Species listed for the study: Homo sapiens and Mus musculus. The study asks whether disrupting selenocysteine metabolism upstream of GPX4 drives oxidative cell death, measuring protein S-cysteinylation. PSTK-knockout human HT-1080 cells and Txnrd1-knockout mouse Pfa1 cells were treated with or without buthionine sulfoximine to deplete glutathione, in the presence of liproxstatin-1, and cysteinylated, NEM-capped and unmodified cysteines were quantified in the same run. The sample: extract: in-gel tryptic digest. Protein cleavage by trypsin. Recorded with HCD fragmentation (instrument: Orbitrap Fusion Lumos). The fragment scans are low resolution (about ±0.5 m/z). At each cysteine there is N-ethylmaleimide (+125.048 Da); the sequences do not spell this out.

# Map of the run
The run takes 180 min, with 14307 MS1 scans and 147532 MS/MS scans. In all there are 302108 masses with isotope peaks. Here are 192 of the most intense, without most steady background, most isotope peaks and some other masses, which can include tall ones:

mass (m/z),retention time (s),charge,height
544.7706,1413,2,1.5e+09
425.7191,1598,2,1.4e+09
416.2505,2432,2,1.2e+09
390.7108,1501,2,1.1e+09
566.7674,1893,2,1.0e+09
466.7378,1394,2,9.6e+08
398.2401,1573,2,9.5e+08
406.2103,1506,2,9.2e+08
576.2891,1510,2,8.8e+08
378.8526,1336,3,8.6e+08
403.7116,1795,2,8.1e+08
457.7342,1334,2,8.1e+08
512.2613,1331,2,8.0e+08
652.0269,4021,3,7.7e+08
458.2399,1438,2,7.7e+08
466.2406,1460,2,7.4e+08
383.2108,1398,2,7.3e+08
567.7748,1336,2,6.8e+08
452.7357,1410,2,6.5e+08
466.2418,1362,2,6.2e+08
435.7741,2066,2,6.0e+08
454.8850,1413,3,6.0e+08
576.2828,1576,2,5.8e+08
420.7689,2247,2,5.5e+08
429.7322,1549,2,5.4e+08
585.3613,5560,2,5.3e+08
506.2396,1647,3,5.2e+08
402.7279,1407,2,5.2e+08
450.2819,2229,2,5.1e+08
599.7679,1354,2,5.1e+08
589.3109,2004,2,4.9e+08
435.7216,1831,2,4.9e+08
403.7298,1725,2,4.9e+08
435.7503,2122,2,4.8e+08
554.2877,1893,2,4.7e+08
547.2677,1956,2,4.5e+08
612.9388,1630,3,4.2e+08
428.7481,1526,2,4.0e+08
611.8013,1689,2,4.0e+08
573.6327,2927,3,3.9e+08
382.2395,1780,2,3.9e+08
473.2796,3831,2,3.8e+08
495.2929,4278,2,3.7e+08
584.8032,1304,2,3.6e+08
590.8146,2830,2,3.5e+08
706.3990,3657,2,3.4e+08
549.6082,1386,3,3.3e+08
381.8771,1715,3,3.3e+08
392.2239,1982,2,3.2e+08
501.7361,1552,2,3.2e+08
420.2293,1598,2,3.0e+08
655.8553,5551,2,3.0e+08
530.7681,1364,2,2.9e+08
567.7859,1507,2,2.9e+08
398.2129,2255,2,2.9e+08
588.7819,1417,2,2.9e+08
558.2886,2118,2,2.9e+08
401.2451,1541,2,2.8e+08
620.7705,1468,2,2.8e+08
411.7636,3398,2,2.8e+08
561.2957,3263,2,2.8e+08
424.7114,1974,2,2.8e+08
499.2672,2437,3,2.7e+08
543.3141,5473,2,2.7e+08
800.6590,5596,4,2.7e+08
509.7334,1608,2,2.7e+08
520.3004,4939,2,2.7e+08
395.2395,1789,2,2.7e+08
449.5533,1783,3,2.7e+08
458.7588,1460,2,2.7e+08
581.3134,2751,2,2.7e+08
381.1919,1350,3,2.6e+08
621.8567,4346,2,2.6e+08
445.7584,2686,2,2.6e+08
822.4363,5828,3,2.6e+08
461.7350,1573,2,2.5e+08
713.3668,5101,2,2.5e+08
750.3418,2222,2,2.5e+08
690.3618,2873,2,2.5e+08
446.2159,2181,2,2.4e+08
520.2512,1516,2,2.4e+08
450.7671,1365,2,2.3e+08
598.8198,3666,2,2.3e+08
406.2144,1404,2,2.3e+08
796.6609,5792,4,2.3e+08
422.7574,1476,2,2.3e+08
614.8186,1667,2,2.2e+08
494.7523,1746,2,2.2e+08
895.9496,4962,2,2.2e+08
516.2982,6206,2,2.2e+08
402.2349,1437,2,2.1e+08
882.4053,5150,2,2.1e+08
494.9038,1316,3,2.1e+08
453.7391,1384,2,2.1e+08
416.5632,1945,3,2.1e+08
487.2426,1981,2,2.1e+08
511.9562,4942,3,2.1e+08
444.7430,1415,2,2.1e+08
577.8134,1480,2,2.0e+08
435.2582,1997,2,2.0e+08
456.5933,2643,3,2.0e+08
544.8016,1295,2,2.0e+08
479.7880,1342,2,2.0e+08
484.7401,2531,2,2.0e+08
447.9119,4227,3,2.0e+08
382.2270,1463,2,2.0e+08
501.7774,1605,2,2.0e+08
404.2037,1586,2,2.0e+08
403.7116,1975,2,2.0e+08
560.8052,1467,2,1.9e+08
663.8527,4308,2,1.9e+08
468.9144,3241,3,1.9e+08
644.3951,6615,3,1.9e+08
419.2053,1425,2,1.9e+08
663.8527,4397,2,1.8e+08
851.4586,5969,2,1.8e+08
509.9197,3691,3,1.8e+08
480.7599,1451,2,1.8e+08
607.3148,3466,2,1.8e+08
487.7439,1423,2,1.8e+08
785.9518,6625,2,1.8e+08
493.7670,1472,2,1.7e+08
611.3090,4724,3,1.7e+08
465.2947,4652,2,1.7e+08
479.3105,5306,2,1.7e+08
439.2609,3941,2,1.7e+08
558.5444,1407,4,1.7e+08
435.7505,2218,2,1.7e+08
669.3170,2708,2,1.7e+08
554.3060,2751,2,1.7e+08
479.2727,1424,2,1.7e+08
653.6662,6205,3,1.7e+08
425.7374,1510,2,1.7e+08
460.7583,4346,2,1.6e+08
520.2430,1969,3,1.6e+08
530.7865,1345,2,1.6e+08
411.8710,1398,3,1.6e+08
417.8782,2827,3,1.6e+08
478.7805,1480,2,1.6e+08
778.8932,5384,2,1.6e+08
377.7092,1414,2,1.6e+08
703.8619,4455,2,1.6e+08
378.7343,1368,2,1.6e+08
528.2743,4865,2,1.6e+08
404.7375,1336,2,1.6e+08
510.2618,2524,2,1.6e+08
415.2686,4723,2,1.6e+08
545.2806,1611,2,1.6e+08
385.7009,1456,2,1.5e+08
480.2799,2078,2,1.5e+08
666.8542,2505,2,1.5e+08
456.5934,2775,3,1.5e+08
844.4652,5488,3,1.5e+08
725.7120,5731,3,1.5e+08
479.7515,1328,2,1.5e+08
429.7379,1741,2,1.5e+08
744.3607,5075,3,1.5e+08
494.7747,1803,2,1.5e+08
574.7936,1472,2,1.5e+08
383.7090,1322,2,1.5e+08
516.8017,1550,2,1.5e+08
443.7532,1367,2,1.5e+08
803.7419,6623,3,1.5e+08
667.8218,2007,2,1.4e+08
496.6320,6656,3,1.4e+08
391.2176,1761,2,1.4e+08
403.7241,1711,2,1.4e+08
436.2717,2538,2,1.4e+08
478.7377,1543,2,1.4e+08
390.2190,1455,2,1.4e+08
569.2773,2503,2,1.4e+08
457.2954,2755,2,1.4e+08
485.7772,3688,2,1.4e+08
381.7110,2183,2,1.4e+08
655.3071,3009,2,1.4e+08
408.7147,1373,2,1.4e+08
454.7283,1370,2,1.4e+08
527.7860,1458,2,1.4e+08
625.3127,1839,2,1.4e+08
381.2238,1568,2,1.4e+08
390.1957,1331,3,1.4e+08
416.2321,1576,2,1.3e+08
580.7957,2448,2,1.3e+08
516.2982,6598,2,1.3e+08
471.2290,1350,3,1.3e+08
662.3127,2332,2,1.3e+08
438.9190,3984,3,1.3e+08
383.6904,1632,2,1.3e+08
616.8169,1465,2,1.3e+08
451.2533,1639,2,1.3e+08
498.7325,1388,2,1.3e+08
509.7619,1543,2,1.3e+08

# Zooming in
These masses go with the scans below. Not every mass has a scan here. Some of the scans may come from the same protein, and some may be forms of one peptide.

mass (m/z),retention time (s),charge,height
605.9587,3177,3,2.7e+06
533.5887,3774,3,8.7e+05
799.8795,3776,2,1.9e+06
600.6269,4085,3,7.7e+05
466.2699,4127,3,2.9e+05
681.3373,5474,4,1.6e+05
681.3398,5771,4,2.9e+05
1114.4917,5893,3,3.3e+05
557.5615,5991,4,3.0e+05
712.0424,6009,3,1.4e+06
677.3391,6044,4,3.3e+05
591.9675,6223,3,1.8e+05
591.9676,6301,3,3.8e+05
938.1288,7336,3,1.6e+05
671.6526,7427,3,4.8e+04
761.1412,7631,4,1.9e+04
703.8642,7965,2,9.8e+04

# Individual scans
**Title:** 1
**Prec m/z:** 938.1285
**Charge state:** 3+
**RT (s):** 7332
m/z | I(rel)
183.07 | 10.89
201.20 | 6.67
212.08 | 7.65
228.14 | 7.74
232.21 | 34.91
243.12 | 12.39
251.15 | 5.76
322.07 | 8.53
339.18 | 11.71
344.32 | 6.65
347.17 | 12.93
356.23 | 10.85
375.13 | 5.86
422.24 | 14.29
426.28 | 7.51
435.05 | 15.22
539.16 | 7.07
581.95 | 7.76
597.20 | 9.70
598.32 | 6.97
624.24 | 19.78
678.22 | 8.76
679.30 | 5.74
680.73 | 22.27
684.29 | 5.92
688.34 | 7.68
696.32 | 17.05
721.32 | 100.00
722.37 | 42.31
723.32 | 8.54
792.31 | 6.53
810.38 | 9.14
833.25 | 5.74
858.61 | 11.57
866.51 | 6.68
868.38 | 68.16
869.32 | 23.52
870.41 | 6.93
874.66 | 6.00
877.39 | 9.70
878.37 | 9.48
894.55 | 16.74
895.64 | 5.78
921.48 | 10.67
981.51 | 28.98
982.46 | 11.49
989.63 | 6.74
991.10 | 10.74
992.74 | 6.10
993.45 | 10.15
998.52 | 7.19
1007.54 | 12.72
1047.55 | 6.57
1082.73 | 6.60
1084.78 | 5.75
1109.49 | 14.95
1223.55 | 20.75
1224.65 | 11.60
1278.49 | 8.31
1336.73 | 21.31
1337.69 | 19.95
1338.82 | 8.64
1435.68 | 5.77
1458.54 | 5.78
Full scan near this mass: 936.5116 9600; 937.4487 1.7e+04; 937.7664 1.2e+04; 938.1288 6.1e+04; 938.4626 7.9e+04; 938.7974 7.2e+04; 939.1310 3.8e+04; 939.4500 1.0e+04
Peptide call: SYAM(ox)QVNQPLQTVLNQLFPGYGN(deam)GR, near certain
Source protein: E3 ubiquitin-protein ligase UHRF1 (UHRF1, Q96T88, Homo sapiens)
Assigned peaks: y2 232.21, b2 251.15, b3 322.07, y3 347.17, b5 597.20, y6 624.24, b6-H2O 678.22, b6 696.32, y7 721.32, y7 iso1 722.37, b7-H2O 792.31, b7 810.38, y8 868.38, y8 iso1 869.32, b8-NH3 921.48, y9 981.51, y9 iso1 982.46, a9 1007.54, y10 1109.49, y11 1223.55, y11 iso1 1224.65, y12 1336.73, y12 iso1 1337.69, y13 1435.68

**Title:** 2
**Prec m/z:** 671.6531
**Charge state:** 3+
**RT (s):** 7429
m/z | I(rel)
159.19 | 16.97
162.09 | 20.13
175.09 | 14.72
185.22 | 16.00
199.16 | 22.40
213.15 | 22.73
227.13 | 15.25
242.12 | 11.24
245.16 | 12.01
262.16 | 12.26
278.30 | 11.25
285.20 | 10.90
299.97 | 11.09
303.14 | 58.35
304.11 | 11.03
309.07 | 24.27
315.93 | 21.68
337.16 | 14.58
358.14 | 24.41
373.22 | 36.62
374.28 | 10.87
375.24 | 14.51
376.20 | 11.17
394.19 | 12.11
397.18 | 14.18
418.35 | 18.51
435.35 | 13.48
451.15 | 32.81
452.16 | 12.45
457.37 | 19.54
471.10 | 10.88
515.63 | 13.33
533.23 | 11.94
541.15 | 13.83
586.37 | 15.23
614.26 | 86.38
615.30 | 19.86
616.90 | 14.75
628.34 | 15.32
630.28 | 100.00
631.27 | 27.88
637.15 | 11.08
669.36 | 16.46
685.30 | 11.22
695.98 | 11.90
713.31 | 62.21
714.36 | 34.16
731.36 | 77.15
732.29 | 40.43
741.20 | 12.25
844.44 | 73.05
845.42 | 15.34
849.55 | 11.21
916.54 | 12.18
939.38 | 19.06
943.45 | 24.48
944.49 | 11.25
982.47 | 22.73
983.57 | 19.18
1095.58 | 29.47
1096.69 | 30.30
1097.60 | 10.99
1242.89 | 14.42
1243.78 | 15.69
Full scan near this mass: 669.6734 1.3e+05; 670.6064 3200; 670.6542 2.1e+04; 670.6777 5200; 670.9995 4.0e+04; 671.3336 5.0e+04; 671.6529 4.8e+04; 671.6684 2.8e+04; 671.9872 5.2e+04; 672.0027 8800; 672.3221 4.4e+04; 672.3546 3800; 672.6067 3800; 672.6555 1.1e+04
Peptide call: (ac)-FFGGYVPEMVLTPDDQR, very likely
Source protein: Methionine--tRNA ligase, cytoplasmic (MARS1, P56192, Homo sapiens)
Assigned peaks: a1 162.09, y1 175.09, y2-H2O 285.20, y2 303.14, a2 309.07, b2 337.16, b3 394.19, b4 451.15, b4 iso1 452.16, y4 533.23, b5 614.26, b5 iso1 615.30, y5 630.28, y5 iso1 631.27, a6 685.30, b6 713.31, b6 iso1 714.36, y6 731.36, y6 iso1 732.29, y7 844.44, y7 iso1 845.42, b8 939.38, y8 943.45, y8 iso1 944.49

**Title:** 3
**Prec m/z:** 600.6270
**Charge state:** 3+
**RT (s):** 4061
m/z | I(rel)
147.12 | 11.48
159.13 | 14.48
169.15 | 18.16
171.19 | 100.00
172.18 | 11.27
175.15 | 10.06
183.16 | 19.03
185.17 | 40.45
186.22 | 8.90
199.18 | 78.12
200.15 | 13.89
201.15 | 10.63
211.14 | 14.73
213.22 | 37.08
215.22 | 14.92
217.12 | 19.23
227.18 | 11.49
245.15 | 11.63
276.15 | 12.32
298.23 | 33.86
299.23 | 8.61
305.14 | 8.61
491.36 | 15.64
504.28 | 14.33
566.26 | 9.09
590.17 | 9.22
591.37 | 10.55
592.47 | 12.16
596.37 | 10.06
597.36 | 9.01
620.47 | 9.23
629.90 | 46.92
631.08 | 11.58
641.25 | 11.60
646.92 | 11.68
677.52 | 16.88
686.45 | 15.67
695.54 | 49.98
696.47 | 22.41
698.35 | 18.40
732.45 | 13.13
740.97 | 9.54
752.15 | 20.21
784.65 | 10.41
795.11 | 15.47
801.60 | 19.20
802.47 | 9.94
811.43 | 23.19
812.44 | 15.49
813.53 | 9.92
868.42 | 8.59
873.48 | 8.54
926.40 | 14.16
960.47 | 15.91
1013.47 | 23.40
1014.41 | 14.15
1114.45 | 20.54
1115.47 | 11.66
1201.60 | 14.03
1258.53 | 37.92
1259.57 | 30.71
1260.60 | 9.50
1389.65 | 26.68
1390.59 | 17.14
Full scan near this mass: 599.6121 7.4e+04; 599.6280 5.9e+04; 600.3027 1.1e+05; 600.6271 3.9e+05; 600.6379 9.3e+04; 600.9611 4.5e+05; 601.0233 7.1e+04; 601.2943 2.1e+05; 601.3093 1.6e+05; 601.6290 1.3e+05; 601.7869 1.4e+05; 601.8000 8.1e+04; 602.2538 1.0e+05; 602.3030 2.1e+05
Peptide call: VVVLMGSTSDLGHCEK, near certain
Source protein: Bifunctional phosphoribosylaminoimidazole carboxylase/phosphoribosylaminoimidazole succinocarboxamide synthetase (PAICS, P22234, Homo sapiens)
Assigned peaks: y1 147.12, a2 171.19, b2 199.18, y2 276.15, b3 298.23, y3 504.28, y10-H2O++ 592.47, y11++ 629.90, y4 641.25, b7 686.45, y12++ 695.54, y5 698.35, y13++ 752.15, y14++ 801.60, y6 811.43, y6 iso1 812.44, y7 926.40, y8 1013.47, y8 iso1 1014.41, y9 1114.45, y9 iso1 1115.47, y10 1201.60, y11 1258.53, y11 iso1 1259.57, y12 1389.65, y12 iso1 1390.59

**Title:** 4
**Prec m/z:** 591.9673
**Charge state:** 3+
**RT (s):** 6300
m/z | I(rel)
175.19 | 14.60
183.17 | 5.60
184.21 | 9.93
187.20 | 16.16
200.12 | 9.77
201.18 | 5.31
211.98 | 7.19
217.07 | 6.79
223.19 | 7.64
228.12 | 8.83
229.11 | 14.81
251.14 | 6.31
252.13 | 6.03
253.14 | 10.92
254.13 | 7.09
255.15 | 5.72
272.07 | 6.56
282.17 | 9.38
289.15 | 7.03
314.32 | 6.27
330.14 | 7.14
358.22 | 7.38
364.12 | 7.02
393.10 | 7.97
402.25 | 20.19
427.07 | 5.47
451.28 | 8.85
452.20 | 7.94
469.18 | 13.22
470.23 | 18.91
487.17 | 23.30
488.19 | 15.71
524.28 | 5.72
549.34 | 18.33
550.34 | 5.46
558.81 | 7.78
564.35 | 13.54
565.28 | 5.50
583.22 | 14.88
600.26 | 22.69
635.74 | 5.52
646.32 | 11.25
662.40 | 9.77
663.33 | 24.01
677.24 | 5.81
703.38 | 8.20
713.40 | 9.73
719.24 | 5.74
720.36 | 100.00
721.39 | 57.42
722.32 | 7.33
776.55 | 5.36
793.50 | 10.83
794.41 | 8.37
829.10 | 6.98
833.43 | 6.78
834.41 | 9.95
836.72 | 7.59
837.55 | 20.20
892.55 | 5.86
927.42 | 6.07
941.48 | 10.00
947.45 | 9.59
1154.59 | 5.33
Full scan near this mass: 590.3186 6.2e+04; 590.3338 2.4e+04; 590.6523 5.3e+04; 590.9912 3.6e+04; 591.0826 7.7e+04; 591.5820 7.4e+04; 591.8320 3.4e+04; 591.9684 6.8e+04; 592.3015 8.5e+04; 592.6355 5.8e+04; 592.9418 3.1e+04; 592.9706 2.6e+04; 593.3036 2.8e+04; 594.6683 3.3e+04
Peptide call: (ac)-NNSELLNNLGNFINR, very likely
Source protein: Methionine--tRNA ligase, cytoplasmic (MARS1, P56192, Homo sapiens)
Assigned peaks: y1 175.19, b2-H2O 253.14, y2 289.15, a3 330.14, b3 358.22, y3 402.25, b4-H2O 469.18, b4-NH3 470.23, b4 487.17, y4 549.34, y4 iso1 550.34, b5-NH3 583.22, b5 600.26, y5-NH3 646.32, y5 663.33, y6-NH3 703.38, b6 713.40, y6 720.36, y6 iso1 721.39, y7 833.43, b8 941.48, y8 947.45

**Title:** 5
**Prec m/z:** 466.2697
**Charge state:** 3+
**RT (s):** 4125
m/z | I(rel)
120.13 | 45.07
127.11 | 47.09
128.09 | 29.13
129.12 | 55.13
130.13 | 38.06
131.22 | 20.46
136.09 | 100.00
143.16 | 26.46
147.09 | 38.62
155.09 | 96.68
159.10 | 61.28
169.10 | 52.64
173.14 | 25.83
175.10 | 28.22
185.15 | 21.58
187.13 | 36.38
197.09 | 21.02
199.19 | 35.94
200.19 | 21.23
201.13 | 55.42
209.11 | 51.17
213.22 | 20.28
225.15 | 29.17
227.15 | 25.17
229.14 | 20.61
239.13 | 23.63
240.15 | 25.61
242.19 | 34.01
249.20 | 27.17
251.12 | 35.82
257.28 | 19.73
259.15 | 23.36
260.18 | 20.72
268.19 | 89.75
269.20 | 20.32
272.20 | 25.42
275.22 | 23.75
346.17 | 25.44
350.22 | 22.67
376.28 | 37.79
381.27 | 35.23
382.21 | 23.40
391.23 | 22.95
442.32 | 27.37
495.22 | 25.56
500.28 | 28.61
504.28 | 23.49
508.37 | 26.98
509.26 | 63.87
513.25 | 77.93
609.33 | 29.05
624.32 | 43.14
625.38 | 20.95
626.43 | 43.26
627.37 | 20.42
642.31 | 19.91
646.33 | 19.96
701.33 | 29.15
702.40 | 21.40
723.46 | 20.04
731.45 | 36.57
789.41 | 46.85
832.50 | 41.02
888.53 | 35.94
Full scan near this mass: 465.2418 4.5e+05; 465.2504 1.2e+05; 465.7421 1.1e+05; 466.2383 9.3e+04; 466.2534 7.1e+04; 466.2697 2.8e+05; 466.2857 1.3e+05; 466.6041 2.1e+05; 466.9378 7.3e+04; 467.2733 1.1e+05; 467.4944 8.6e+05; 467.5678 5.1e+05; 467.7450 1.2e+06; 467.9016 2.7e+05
Peptide call: (+26)-AGLLQVYIHTQK, very likely
Source protein: Ribosomal RNA small subunit methyltransferase NEP1 (EMG1, Q92979, Homo sapiens)
Assigned peaks: a2 127.11, y1-H2O 129.12, Y immonium 136.09, y1 147.09, b2 155.09, a3 240.15, b3 268.19, y2 275.22, y3 376.28, b4 381.27, b5 or y8++ 509.26, y4 513.25, y5-NH3 609.33, y5 626.43, y5 iso1 627.37, y6 789.41, y7 888.53

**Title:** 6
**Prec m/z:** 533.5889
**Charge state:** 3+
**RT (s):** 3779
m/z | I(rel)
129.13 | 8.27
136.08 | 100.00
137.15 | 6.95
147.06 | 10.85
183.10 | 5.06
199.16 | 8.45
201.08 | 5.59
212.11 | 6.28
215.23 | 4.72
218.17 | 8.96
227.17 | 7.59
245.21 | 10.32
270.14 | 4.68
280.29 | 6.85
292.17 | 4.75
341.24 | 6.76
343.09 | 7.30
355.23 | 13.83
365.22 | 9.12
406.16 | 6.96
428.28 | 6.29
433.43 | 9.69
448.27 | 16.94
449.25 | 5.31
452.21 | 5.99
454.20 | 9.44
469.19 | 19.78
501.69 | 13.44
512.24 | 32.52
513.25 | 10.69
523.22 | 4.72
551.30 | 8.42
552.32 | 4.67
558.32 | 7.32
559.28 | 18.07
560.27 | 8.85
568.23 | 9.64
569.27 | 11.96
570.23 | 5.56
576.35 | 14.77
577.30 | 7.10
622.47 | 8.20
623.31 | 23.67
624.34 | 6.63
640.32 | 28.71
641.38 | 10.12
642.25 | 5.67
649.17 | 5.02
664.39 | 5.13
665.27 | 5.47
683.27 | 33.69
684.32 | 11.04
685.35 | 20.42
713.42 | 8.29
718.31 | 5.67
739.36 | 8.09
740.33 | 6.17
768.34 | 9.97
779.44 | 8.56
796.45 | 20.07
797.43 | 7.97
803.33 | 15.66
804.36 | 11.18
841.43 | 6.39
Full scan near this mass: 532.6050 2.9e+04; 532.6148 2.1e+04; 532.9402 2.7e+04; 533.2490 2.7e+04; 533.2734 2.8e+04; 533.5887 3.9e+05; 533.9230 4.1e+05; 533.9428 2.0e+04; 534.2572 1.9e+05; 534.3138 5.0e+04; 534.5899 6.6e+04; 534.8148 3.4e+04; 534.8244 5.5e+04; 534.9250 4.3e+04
Peptide call: NPEQVDLYQFM(ox)AK, near certain
Source protein: Methionine--tRNA ligase, cytoplasmic (MARS1, P56192, Homo sapiens)
Assigned peaks: y1-H2O 129.13, Y immonium 136.08, y1 147.06, y3++ 183.10, y2-NH3 201.08, b2 212.11, y2 218.17, b3 341.24, y3 365.22, b4-NH3 452.21, b4 469.19, y4 512.24, y4 iso1 513.25, b5 568.23, y5-NH3 623.31, y5-NH3 iso1 624.34, y5 640.32, y5 iso1 641.38, b6-H2O 665.27, b6 683.27, b6 iso1 684.32, y11-H2O++ 685.35, b7 796.45, b7 iso1 797.43, y6 803.33

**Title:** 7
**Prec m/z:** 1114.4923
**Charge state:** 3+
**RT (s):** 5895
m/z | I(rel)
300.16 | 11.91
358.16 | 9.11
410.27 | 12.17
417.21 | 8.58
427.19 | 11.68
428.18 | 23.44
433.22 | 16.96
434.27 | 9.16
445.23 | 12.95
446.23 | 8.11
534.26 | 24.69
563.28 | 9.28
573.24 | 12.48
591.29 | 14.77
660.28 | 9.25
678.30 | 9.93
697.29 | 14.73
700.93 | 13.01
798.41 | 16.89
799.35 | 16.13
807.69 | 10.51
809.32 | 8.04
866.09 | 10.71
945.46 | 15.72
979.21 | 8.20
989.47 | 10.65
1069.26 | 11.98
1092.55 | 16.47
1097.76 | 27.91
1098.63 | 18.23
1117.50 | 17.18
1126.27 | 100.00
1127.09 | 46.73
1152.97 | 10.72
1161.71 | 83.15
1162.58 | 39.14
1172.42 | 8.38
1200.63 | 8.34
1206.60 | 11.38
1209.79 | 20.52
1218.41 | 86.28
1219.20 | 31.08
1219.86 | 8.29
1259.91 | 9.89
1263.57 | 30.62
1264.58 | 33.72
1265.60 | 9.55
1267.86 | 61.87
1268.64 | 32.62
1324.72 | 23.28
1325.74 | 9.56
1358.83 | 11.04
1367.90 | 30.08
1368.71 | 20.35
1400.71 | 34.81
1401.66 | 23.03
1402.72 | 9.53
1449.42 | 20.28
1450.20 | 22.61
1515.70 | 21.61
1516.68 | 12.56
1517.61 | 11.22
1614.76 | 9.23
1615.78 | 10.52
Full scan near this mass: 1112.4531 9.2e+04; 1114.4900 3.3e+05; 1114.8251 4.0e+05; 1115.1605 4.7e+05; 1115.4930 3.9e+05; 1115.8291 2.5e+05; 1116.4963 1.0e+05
Peptide call: SNDGAYSLVLAGGYEDDVDHGNFFTYTGSGGR, near certain
Source protein: E3 ubiquitin-protein ligase UHRF1 (UHRF1, Q96T88, Homo sapiens)
Assigned peaks: b3-NH3 300.16, y4-H2O 358.16, a5 417.21, b5-H2O 427.19, b5-NH3 428.18, y5 433.22, b5 445.23, y6 534.26, b6-NH3 591.29, b7-NH3 678.30, y7 697.29, y13++ 700.93, y8 798.41, y9 945.46, y19++ 1069.26, y10 1092.55, y20++ 1097.76, y21++ 1126.27, y22++ 1161.71, y11 1206.60, y23++ 1218.41, y12 1263.57, y24++ 1267.86, y26-H2O++ 1358.83, y26++ 1367.90, y13 1400.71, y13 iso1 1401.66, y27++ 1449.42, y14 1515.70, y14 iso1 1516.68, y15 1614.76, y15 iso1 1615.78

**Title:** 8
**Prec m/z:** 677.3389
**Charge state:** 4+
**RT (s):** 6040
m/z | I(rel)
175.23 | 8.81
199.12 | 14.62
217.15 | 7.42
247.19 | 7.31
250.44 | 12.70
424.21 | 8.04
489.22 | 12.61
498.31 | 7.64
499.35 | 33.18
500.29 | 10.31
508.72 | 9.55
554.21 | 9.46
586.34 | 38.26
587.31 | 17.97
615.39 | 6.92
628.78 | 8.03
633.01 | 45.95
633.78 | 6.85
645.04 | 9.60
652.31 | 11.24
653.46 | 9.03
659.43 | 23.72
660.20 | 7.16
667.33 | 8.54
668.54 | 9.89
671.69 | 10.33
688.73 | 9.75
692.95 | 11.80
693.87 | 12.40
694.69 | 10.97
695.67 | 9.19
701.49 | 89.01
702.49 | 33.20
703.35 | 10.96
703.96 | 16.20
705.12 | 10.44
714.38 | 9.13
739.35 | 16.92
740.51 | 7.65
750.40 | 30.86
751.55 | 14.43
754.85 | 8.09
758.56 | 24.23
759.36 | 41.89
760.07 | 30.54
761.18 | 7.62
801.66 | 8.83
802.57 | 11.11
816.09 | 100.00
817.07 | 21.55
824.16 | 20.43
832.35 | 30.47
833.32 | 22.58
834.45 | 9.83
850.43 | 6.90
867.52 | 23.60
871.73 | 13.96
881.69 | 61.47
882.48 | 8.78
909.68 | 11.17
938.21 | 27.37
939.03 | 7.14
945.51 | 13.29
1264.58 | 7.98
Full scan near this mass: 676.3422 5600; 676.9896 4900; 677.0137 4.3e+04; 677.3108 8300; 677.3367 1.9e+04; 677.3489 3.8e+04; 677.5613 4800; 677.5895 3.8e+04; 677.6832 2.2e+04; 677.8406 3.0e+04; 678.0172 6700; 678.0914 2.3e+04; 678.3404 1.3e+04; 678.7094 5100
Peptide call: DPGEARPDITHQSLLMLMDSPLNR, very likely
Source protein: Ribosomal RNA small subunit methyltransferase NEP1 (EMG1, Q92979, Homo sapiens)
Assigned peaks: y1 175.23, y4++ 250.44, y4 499.35, y4 iso1 500.29, y5 586.34, y5 iso1 587.31, b12++ 659.43, b13-H2O++ 693.87, y6 701.49, y6 iso1 702.49, b14-H2O++ or y13-H2O++ 750.40, b14++ or y13++ 759.36, b15++ 816.09, y7 832.35, b16++ 881.69, b17++ 938.21, y8 945.51

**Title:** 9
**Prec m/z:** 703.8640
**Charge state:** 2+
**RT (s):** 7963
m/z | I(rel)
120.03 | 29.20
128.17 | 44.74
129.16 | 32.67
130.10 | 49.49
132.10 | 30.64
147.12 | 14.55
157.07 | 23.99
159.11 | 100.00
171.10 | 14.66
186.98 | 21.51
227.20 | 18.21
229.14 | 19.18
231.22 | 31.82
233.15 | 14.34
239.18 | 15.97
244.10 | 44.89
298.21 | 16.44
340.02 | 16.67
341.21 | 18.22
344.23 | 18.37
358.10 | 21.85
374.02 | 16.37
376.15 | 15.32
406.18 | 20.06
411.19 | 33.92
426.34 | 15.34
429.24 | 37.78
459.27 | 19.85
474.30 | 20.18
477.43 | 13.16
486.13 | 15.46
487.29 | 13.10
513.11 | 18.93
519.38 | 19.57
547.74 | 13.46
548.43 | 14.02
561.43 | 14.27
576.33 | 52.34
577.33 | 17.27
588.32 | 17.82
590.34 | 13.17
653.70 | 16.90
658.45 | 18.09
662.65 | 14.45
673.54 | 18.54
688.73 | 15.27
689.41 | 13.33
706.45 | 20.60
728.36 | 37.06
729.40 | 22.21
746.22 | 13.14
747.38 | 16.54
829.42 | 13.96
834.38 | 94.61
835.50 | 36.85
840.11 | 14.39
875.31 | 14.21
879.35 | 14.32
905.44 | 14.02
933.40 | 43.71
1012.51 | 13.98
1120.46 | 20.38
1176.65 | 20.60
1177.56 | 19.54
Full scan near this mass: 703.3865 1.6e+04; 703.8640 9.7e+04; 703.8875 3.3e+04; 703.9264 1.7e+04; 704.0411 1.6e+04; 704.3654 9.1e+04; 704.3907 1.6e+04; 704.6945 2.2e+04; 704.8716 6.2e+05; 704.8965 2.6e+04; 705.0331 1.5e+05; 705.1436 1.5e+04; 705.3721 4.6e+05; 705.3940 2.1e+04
Peptide call: (ac)-LTTAFEEVWGVI, very likely
Source protein: Ribosomal RNA small subunit methyltransferase NEP1 (EMG1, Q92979, Homo sapiens)
Assigned peaks: F immonium 120.03, a1 128.17, y1 132.10, W immonium 159.11, a2 229.14, y2 231.22, b2-H2O 239.18, b3 358.10, b4-H2O 411.19, b4 429.24, y4 474.30, b5 576.33, b5 iso1 577.33, b7 834.38, b7 iso1 835.50, a8 905.44, b8 933.40, b10 1176.65

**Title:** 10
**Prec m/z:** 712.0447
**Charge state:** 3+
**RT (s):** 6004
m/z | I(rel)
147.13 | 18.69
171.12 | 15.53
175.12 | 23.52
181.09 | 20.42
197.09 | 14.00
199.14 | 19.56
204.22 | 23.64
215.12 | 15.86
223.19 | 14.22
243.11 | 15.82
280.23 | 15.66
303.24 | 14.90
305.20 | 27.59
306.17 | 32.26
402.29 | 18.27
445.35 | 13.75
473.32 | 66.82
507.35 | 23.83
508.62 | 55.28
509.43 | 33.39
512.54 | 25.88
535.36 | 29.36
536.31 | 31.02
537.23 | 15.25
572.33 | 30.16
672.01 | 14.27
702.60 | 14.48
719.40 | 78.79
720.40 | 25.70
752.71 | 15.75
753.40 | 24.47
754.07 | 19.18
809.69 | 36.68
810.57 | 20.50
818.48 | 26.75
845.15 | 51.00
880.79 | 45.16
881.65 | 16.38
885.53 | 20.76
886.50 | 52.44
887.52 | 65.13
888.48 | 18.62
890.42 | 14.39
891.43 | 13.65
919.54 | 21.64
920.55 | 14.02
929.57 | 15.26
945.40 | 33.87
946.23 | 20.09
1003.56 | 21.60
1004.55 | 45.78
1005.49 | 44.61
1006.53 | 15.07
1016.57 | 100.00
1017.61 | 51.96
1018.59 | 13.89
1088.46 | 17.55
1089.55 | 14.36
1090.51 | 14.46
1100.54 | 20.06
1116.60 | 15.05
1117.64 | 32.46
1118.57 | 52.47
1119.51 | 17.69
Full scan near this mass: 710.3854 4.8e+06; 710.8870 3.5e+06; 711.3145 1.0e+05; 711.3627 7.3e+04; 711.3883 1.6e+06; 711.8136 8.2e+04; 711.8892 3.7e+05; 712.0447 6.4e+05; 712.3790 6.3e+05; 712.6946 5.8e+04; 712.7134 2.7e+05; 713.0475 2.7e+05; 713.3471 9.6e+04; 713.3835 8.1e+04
Peptide call: (ac)-IKAEYEGDGIPTVFVAVAGR, long shot
Source protein: Bifunctional phosphoribosylaminoimidazole carboxylase/phosphoribosylaminoimidazole succinocarboxamide synthetase (PAICS, P22234, Homo sapiens), if the peptide is right
Assigned peaks: y1 175.12, y2-NH3 215.12, y3 303.24, y4 402.29, y5 473.32, y10++ 508.62, y6 572.33, y7 719.40, y7 iso1 720.40, y8 818.48, y17++ 890.42, y9 919.54, y9 iso1 920.55, y10 1016.57, y10 iso1 1017.61, b10-H2O 1100.54, b10 1118.57, b10 iso1 1119.51

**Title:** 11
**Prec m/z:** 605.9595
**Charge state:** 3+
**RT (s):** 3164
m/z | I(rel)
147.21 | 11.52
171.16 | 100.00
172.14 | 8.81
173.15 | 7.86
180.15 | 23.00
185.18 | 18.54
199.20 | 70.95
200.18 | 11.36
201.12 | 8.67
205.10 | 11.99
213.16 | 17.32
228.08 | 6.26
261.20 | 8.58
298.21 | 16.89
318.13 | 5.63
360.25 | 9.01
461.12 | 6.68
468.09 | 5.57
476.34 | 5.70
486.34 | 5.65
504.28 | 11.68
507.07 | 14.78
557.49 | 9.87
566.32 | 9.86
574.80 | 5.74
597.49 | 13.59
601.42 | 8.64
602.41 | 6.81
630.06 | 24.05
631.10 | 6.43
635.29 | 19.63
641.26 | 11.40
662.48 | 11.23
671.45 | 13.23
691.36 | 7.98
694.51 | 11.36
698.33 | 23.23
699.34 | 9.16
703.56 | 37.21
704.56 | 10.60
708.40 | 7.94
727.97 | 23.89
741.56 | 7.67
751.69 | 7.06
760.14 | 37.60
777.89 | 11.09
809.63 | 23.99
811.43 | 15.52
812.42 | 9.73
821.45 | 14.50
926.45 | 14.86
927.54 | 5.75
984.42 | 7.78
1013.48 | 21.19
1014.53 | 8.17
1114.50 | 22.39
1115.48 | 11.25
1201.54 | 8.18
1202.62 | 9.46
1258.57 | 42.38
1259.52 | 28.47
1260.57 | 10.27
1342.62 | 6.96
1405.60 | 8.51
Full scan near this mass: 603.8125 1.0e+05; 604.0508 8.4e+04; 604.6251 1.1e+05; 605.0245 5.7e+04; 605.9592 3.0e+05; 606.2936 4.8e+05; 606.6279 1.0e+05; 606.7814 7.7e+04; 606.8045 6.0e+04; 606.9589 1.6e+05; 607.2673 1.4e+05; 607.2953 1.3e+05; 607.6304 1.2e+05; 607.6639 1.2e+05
Compared with scan 3, the neutral mass is about 16.00 Da heavier. The peaks in common include scan 3's y5, y6, y7, y8, y9, y10, y11 and y11++. Moved by the same mass, divided by the ion's charge: that scan's y12 to 1405.60, y12++ to 703.56, y13++ to 760.14, y14++ to 809.63.
Peptide call: VVVLM(ox)GSTSDLGHCEK, near certain
Source protein: Bifunctional phosphoribosylaminoimidazole carboxylase/phosphoribosylaminoimidazole succinocarboxamide synthetase (PAICS, P22234, Homo sapiens)
Assigned peaks: y1 147.21, a2 171.16, b2 199.20, b3 298.21, y3-H2O 486.34, y3 504.28, y13+++ or y8++ 507.07, y10++ 601.42, y11++ 630.06, y4 641.26, y12-H2O++ 694.51, y5 698.33, y5 iso1 699.34, y12++ 703.56, y13++ 760.14, y14++ 809.63, y6 811.43, y6 iso1 812.42, y7 926.45, y7 iso1 927.54, y8 1013.48, y8 iso1 1014.53, y9 1114.50, y9 iso1 1115.48, y10 1201.54, y11 1258.57, y11 iso1 1259.52, y12 1405.60

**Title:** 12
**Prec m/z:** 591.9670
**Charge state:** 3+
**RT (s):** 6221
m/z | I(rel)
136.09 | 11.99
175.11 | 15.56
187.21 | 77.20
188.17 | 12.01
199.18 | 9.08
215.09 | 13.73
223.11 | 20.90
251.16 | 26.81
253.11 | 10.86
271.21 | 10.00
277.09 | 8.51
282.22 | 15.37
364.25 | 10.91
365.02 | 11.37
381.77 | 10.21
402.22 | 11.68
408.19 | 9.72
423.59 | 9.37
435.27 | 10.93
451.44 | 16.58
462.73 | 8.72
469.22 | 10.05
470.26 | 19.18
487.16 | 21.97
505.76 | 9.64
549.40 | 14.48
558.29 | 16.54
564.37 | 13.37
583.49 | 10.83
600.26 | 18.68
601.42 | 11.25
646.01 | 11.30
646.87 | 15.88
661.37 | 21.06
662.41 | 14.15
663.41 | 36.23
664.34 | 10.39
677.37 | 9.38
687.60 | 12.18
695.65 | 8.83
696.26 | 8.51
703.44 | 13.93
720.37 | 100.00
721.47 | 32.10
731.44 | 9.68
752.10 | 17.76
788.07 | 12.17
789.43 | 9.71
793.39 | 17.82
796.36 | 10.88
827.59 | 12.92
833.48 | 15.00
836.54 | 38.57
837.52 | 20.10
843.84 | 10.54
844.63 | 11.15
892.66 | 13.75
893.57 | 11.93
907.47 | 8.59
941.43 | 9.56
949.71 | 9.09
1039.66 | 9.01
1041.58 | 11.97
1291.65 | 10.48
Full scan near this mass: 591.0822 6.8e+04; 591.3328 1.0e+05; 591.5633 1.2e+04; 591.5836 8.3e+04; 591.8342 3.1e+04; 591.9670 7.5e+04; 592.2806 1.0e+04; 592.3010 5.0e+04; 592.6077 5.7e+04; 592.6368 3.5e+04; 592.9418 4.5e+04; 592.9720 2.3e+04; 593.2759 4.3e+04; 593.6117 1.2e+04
Same precursor as scan 4. Recurring here: that scan's b5, b8, y1, y3, y4, y5, y6 and y7.
Peptide call: (ac)-NNSELLNNLGNFINR, likely
Source protein: Methionine--tRNA ligase, cytoplasmic (MARS1, P56192, Homo sapiens), if the peptide is right
Assigned peaks: y1 175.11, b2-H2O 253.11, b2 or y2-H2O 271.21, y3 402.22, b4-H2O 469.22, b4 487.16, y4 549.40, b5 600.26, y5 663.41, y5 iso1 664.34, y6 720.37, y6 iso1 721.47, y7 833.48, b8 941.43

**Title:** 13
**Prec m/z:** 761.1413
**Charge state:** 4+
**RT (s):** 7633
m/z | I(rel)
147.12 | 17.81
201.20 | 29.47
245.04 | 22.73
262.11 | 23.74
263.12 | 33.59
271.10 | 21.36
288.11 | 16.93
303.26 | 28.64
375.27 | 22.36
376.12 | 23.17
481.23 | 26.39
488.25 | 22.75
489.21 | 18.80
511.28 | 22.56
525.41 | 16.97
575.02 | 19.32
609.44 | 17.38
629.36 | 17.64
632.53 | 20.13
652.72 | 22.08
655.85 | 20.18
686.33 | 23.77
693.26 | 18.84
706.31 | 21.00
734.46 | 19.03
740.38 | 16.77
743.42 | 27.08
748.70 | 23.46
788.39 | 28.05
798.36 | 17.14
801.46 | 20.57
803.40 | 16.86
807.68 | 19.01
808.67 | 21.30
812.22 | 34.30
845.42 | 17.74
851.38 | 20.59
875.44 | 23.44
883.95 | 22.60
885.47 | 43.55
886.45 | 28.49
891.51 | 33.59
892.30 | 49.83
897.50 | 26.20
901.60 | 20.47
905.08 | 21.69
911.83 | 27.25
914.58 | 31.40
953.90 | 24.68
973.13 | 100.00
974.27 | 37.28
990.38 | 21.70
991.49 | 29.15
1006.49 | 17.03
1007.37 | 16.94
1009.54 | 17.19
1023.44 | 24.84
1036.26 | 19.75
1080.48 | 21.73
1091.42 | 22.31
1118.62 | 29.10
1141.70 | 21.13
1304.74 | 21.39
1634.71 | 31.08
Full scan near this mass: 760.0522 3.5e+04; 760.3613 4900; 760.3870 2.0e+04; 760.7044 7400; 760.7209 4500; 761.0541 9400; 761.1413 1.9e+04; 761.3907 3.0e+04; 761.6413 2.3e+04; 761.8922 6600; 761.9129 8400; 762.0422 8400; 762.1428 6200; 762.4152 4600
Peptide call: GM(ox)GILGLINLVYFSENYTSEAHQILSR, very likely
Source protein: ELMO domain-containing protein 2 (ELMOD2, Q8IZ81, Homo sapiens)
Assigned peaks: y2 or b3 262.11, y3 375.27, b5 or y4 488.25, a8 743.42, b15-H2O++ 803.40, b15++ 812.22, b9 885.47, b9 iso1 886.45, y15++ 891.51, y16++ 973.13, y10 1141.70, y11 1304.74, y14 1634.71

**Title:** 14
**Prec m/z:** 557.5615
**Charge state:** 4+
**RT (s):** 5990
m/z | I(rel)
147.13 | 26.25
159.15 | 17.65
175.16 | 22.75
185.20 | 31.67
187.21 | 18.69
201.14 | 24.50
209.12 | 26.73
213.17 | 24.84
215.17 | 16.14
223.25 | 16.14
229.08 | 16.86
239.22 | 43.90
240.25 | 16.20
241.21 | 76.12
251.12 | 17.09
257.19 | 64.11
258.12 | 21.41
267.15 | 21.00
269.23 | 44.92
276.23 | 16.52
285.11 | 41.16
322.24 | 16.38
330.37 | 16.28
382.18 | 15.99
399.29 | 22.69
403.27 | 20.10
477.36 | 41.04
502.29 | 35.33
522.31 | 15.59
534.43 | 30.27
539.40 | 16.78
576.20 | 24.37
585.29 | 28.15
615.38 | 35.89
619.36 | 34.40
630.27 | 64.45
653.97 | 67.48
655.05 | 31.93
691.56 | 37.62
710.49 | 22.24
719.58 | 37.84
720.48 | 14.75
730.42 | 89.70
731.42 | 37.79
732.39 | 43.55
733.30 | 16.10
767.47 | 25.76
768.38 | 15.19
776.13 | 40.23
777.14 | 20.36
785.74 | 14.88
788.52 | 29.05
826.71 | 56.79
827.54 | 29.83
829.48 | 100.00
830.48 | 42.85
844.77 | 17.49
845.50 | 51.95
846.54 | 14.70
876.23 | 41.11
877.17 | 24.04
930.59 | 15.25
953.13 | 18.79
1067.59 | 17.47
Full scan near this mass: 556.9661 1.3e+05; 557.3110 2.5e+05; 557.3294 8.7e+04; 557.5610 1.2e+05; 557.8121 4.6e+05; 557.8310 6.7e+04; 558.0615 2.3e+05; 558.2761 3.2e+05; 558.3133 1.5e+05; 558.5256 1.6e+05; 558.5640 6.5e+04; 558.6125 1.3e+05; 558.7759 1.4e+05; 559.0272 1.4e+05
Peptide call: (ac)-LLAHVTLELQHYHQLLEK, likely
Source protein: Methionine--tRNA ligase, cytoplasmic (MARS1, P56192, Homo sapiens), if the peptide is right
Assigned peaks: y1 147.13, b4++ 239.22, a2 241.21, b2-H2O 251.12, b2 269.23, y2 276.23, b3-H2O 322.24, b4 477.36, y4 502.29, y8++ 534.43, b5 or b14+++ 576.20, y5 630.27, y16+++ 653.97, y17+++ 691.56, y11-H2O++ 710.49, y11++ 719.58, y6 767.47, y6 iso1 768.38, y12++ 776.13, y13++ 826.71, y14++ 876.23, y7 930.59, y8 1067.59

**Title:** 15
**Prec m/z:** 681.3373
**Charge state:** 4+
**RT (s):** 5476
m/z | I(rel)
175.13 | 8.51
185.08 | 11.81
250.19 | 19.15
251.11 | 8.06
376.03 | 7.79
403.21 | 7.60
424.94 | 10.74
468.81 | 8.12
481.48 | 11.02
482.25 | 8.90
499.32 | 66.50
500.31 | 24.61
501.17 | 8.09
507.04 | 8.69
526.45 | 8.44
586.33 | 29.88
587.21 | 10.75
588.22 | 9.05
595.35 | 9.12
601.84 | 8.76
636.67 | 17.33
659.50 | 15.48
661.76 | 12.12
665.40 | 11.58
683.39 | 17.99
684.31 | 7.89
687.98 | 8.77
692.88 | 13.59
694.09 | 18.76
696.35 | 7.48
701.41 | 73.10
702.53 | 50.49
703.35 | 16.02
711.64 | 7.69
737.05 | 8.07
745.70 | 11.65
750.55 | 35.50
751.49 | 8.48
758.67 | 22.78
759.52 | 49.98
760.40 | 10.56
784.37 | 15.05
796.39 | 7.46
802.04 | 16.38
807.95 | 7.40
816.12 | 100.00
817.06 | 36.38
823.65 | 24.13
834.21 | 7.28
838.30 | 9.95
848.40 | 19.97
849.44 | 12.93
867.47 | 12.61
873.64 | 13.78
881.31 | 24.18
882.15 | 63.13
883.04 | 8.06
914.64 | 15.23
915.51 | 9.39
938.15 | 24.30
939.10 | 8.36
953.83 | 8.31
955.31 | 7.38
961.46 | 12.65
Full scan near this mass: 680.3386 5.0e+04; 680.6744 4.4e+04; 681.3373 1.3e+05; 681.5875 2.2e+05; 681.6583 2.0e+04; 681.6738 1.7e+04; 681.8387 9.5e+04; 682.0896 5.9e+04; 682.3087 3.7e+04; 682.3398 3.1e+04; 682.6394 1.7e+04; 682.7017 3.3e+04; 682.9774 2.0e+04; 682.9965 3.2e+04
Relative to scan 8, the neutral mass is about 15.99 Da heavier. The peaks in common include that scan's b15++, b16++, b17++, y1, y4, y4++, y5 and y6. Moved by the same mass: scan 8's y7 to 848.40, y8 to 961.46.
Peptide call: DPGEARPDITHQSLLMLM(ox)DSPLNR, near certain
Source protein: Ribosomal RNA small subunit methyltransferase NEP1 (EMG1, Q92979, Homo sapiens)
Assigned peaks: y1 175.13, a2 185.08, y4++ 250.19, y7++ 424.94, y4 499.32, y4 iso1 500.31, y5 586.33, y5 iso1 587.21, b11++ 595.35, b12++ 659.50, y6-H2O 683.39, y6 701.41, b14-H2O++ 750.55, b14++ 759.52, b15++ 816.12, b8 838.30, y7 848.40, y7 iso1 849.44, b16++ 881.31, b17++ 938.15, y8 961.46

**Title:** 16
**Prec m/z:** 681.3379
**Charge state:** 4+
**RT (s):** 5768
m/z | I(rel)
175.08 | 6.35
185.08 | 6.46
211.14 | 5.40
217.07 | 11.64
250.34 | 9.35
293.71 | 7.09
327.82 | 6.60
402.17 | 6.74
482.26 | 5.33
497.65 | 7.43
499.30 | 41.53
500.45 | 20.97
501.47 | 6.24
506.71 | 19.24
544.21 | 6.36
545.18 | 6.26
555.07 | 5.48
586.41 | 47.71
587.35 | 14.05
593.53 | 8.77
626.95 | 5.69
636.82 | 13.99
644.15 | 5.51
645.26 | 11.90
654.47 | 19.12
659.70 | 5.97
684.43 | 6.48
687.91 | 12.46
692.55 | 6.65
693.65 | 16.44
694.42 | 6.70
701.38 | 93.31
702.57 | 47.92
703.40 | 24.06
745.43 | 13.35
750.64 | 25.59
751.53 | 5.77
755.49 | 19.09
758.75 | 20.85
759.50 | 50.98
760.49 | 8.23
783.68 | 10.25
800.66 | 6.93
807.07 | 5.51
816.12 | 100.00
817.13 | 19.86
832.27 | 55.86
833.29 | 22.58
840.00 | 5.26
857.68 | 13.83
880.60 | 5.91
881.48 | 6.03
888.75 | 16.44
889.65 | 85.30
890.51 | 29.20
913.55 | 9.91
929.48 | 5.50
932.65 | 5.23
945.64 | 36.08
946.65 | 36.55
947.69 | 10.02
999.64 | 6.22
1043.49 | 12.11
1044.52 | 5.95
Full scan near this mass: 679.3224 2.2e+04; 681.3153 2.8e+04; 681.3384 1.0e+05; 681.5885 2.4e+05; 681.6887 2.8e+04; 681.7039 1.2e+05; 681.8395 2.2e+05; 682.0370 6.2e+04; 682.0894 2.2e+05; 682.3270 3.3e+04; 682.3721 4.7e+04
Same precursor as scan 15, but 5 min later. A modification may sit on another residue here, which would move the fragments between the two sites. Recurring here: that scan's b14++, b15++, y1, y4, y4++, y5 and y6.
Peptide call: DPGEARPDITHQSLLM(ox)LMDSPLNR, near certain
Source protein: Ribosomal RNA small subunit methyltransferase NEP1 (EMG1, Q92979, Homo sapiens)
Assigned peaks: y1 175.08, a2 185.08, y4++ 250.34, y5++ 293.71, y3 402.17, y4-NH3 482.26, y4 499.30, b14+++ 506.71, y5 586.41, y5 iso1 587.35, b16+++ 593.53, y6-NH3 684.43, y6 701.38, y6 iso1 702.57, b14-H2O++ 750.64, b14++ 759.50, b15++ 816.12, y7 832.27, y7 iso1 833.29, b16++ 889.65, y8 945.64

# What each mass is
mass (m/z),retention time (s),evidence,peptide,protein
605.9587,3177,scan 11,VVVLM(ox)GSTSDLGHCEK,PAICS
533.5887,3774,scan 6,NPEQVDLYQFM(ox)AK,MARS1
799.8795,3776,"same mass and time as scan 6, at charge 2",NPEQVDLYQFM(ox)AK,MARS1
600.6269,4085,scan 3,VVVLMGSTSDLGHCEK,PAICS
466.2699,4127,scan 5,(+26)-AGLLQVYIHTQK,EMG1
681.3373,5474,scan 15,DPGEARPDITHQSLLMLM(ox)DSPLNR,EMG1
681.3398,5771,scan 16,DPGEARPDITHQSLLM(ox)LMDSPLNR,EMG1
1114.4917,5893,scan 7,SNDGAYSLVLAGGYEDDVDHGNFFTYTGSGGR,UHRF1
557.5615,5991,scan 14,(ac)-LLAHVTLELQHYHQLLEK (uncertain),"MARS1, if the peptide is right"
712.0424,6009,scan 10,(ac)-IKAEYEGDGIPTVFVAVAGR (only a guess),"PAICS, if the peptide is right"
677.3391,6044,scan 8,DPGEARPDITHQSLLMLMDSPLNR,EMG1
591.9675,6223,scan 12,(ac)-NNSELLNNLGNFINR (uncertain),"MARS1, if the peptide is right"
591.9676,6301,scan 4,(ac)-NNSELLNNLGNFINR,MARS1
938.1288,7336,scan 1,SYAM(ox)QVNQPLQTVLNQLFPGYGN(deam)GR,UHRF1
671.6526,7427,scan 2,(ac)-FFGGYVPEMVLTPDDQR,MARS1
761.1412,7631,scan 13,GM(ox)GILGLINLVYFSENYTSEAHQILSR,ELMOD2
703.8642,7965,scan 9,(ac)-LTTAFEEVWGVI,EMG1

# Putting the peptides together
- Scans 1 and 7: 2 peptides of E3 ubiquitin-protein ligase UHRF1 (UHRF1, Q96T88, Homo sapiens). These scans cover residues 453-484 and 769-793 of its 793 residues.
- Scans 2, 4 and 6: 3 peptides of Methionine--tRNA ligase, cytoplasmic (MARS1, P56192, Homo sapiens). These scans cover residues 542-554, 642-656 and 664-680 of its 900 residues. Scans 12 and 14 may belong here too.
- Scans 5, 8, 9, 15 and 16: 3 peptides of Ribosomal RNA small subunit methyltransferase NEP1 (EMG1, Q92979, Homo sapiens). These scans cover residues 79-114 and 233-244 of its 244 residues.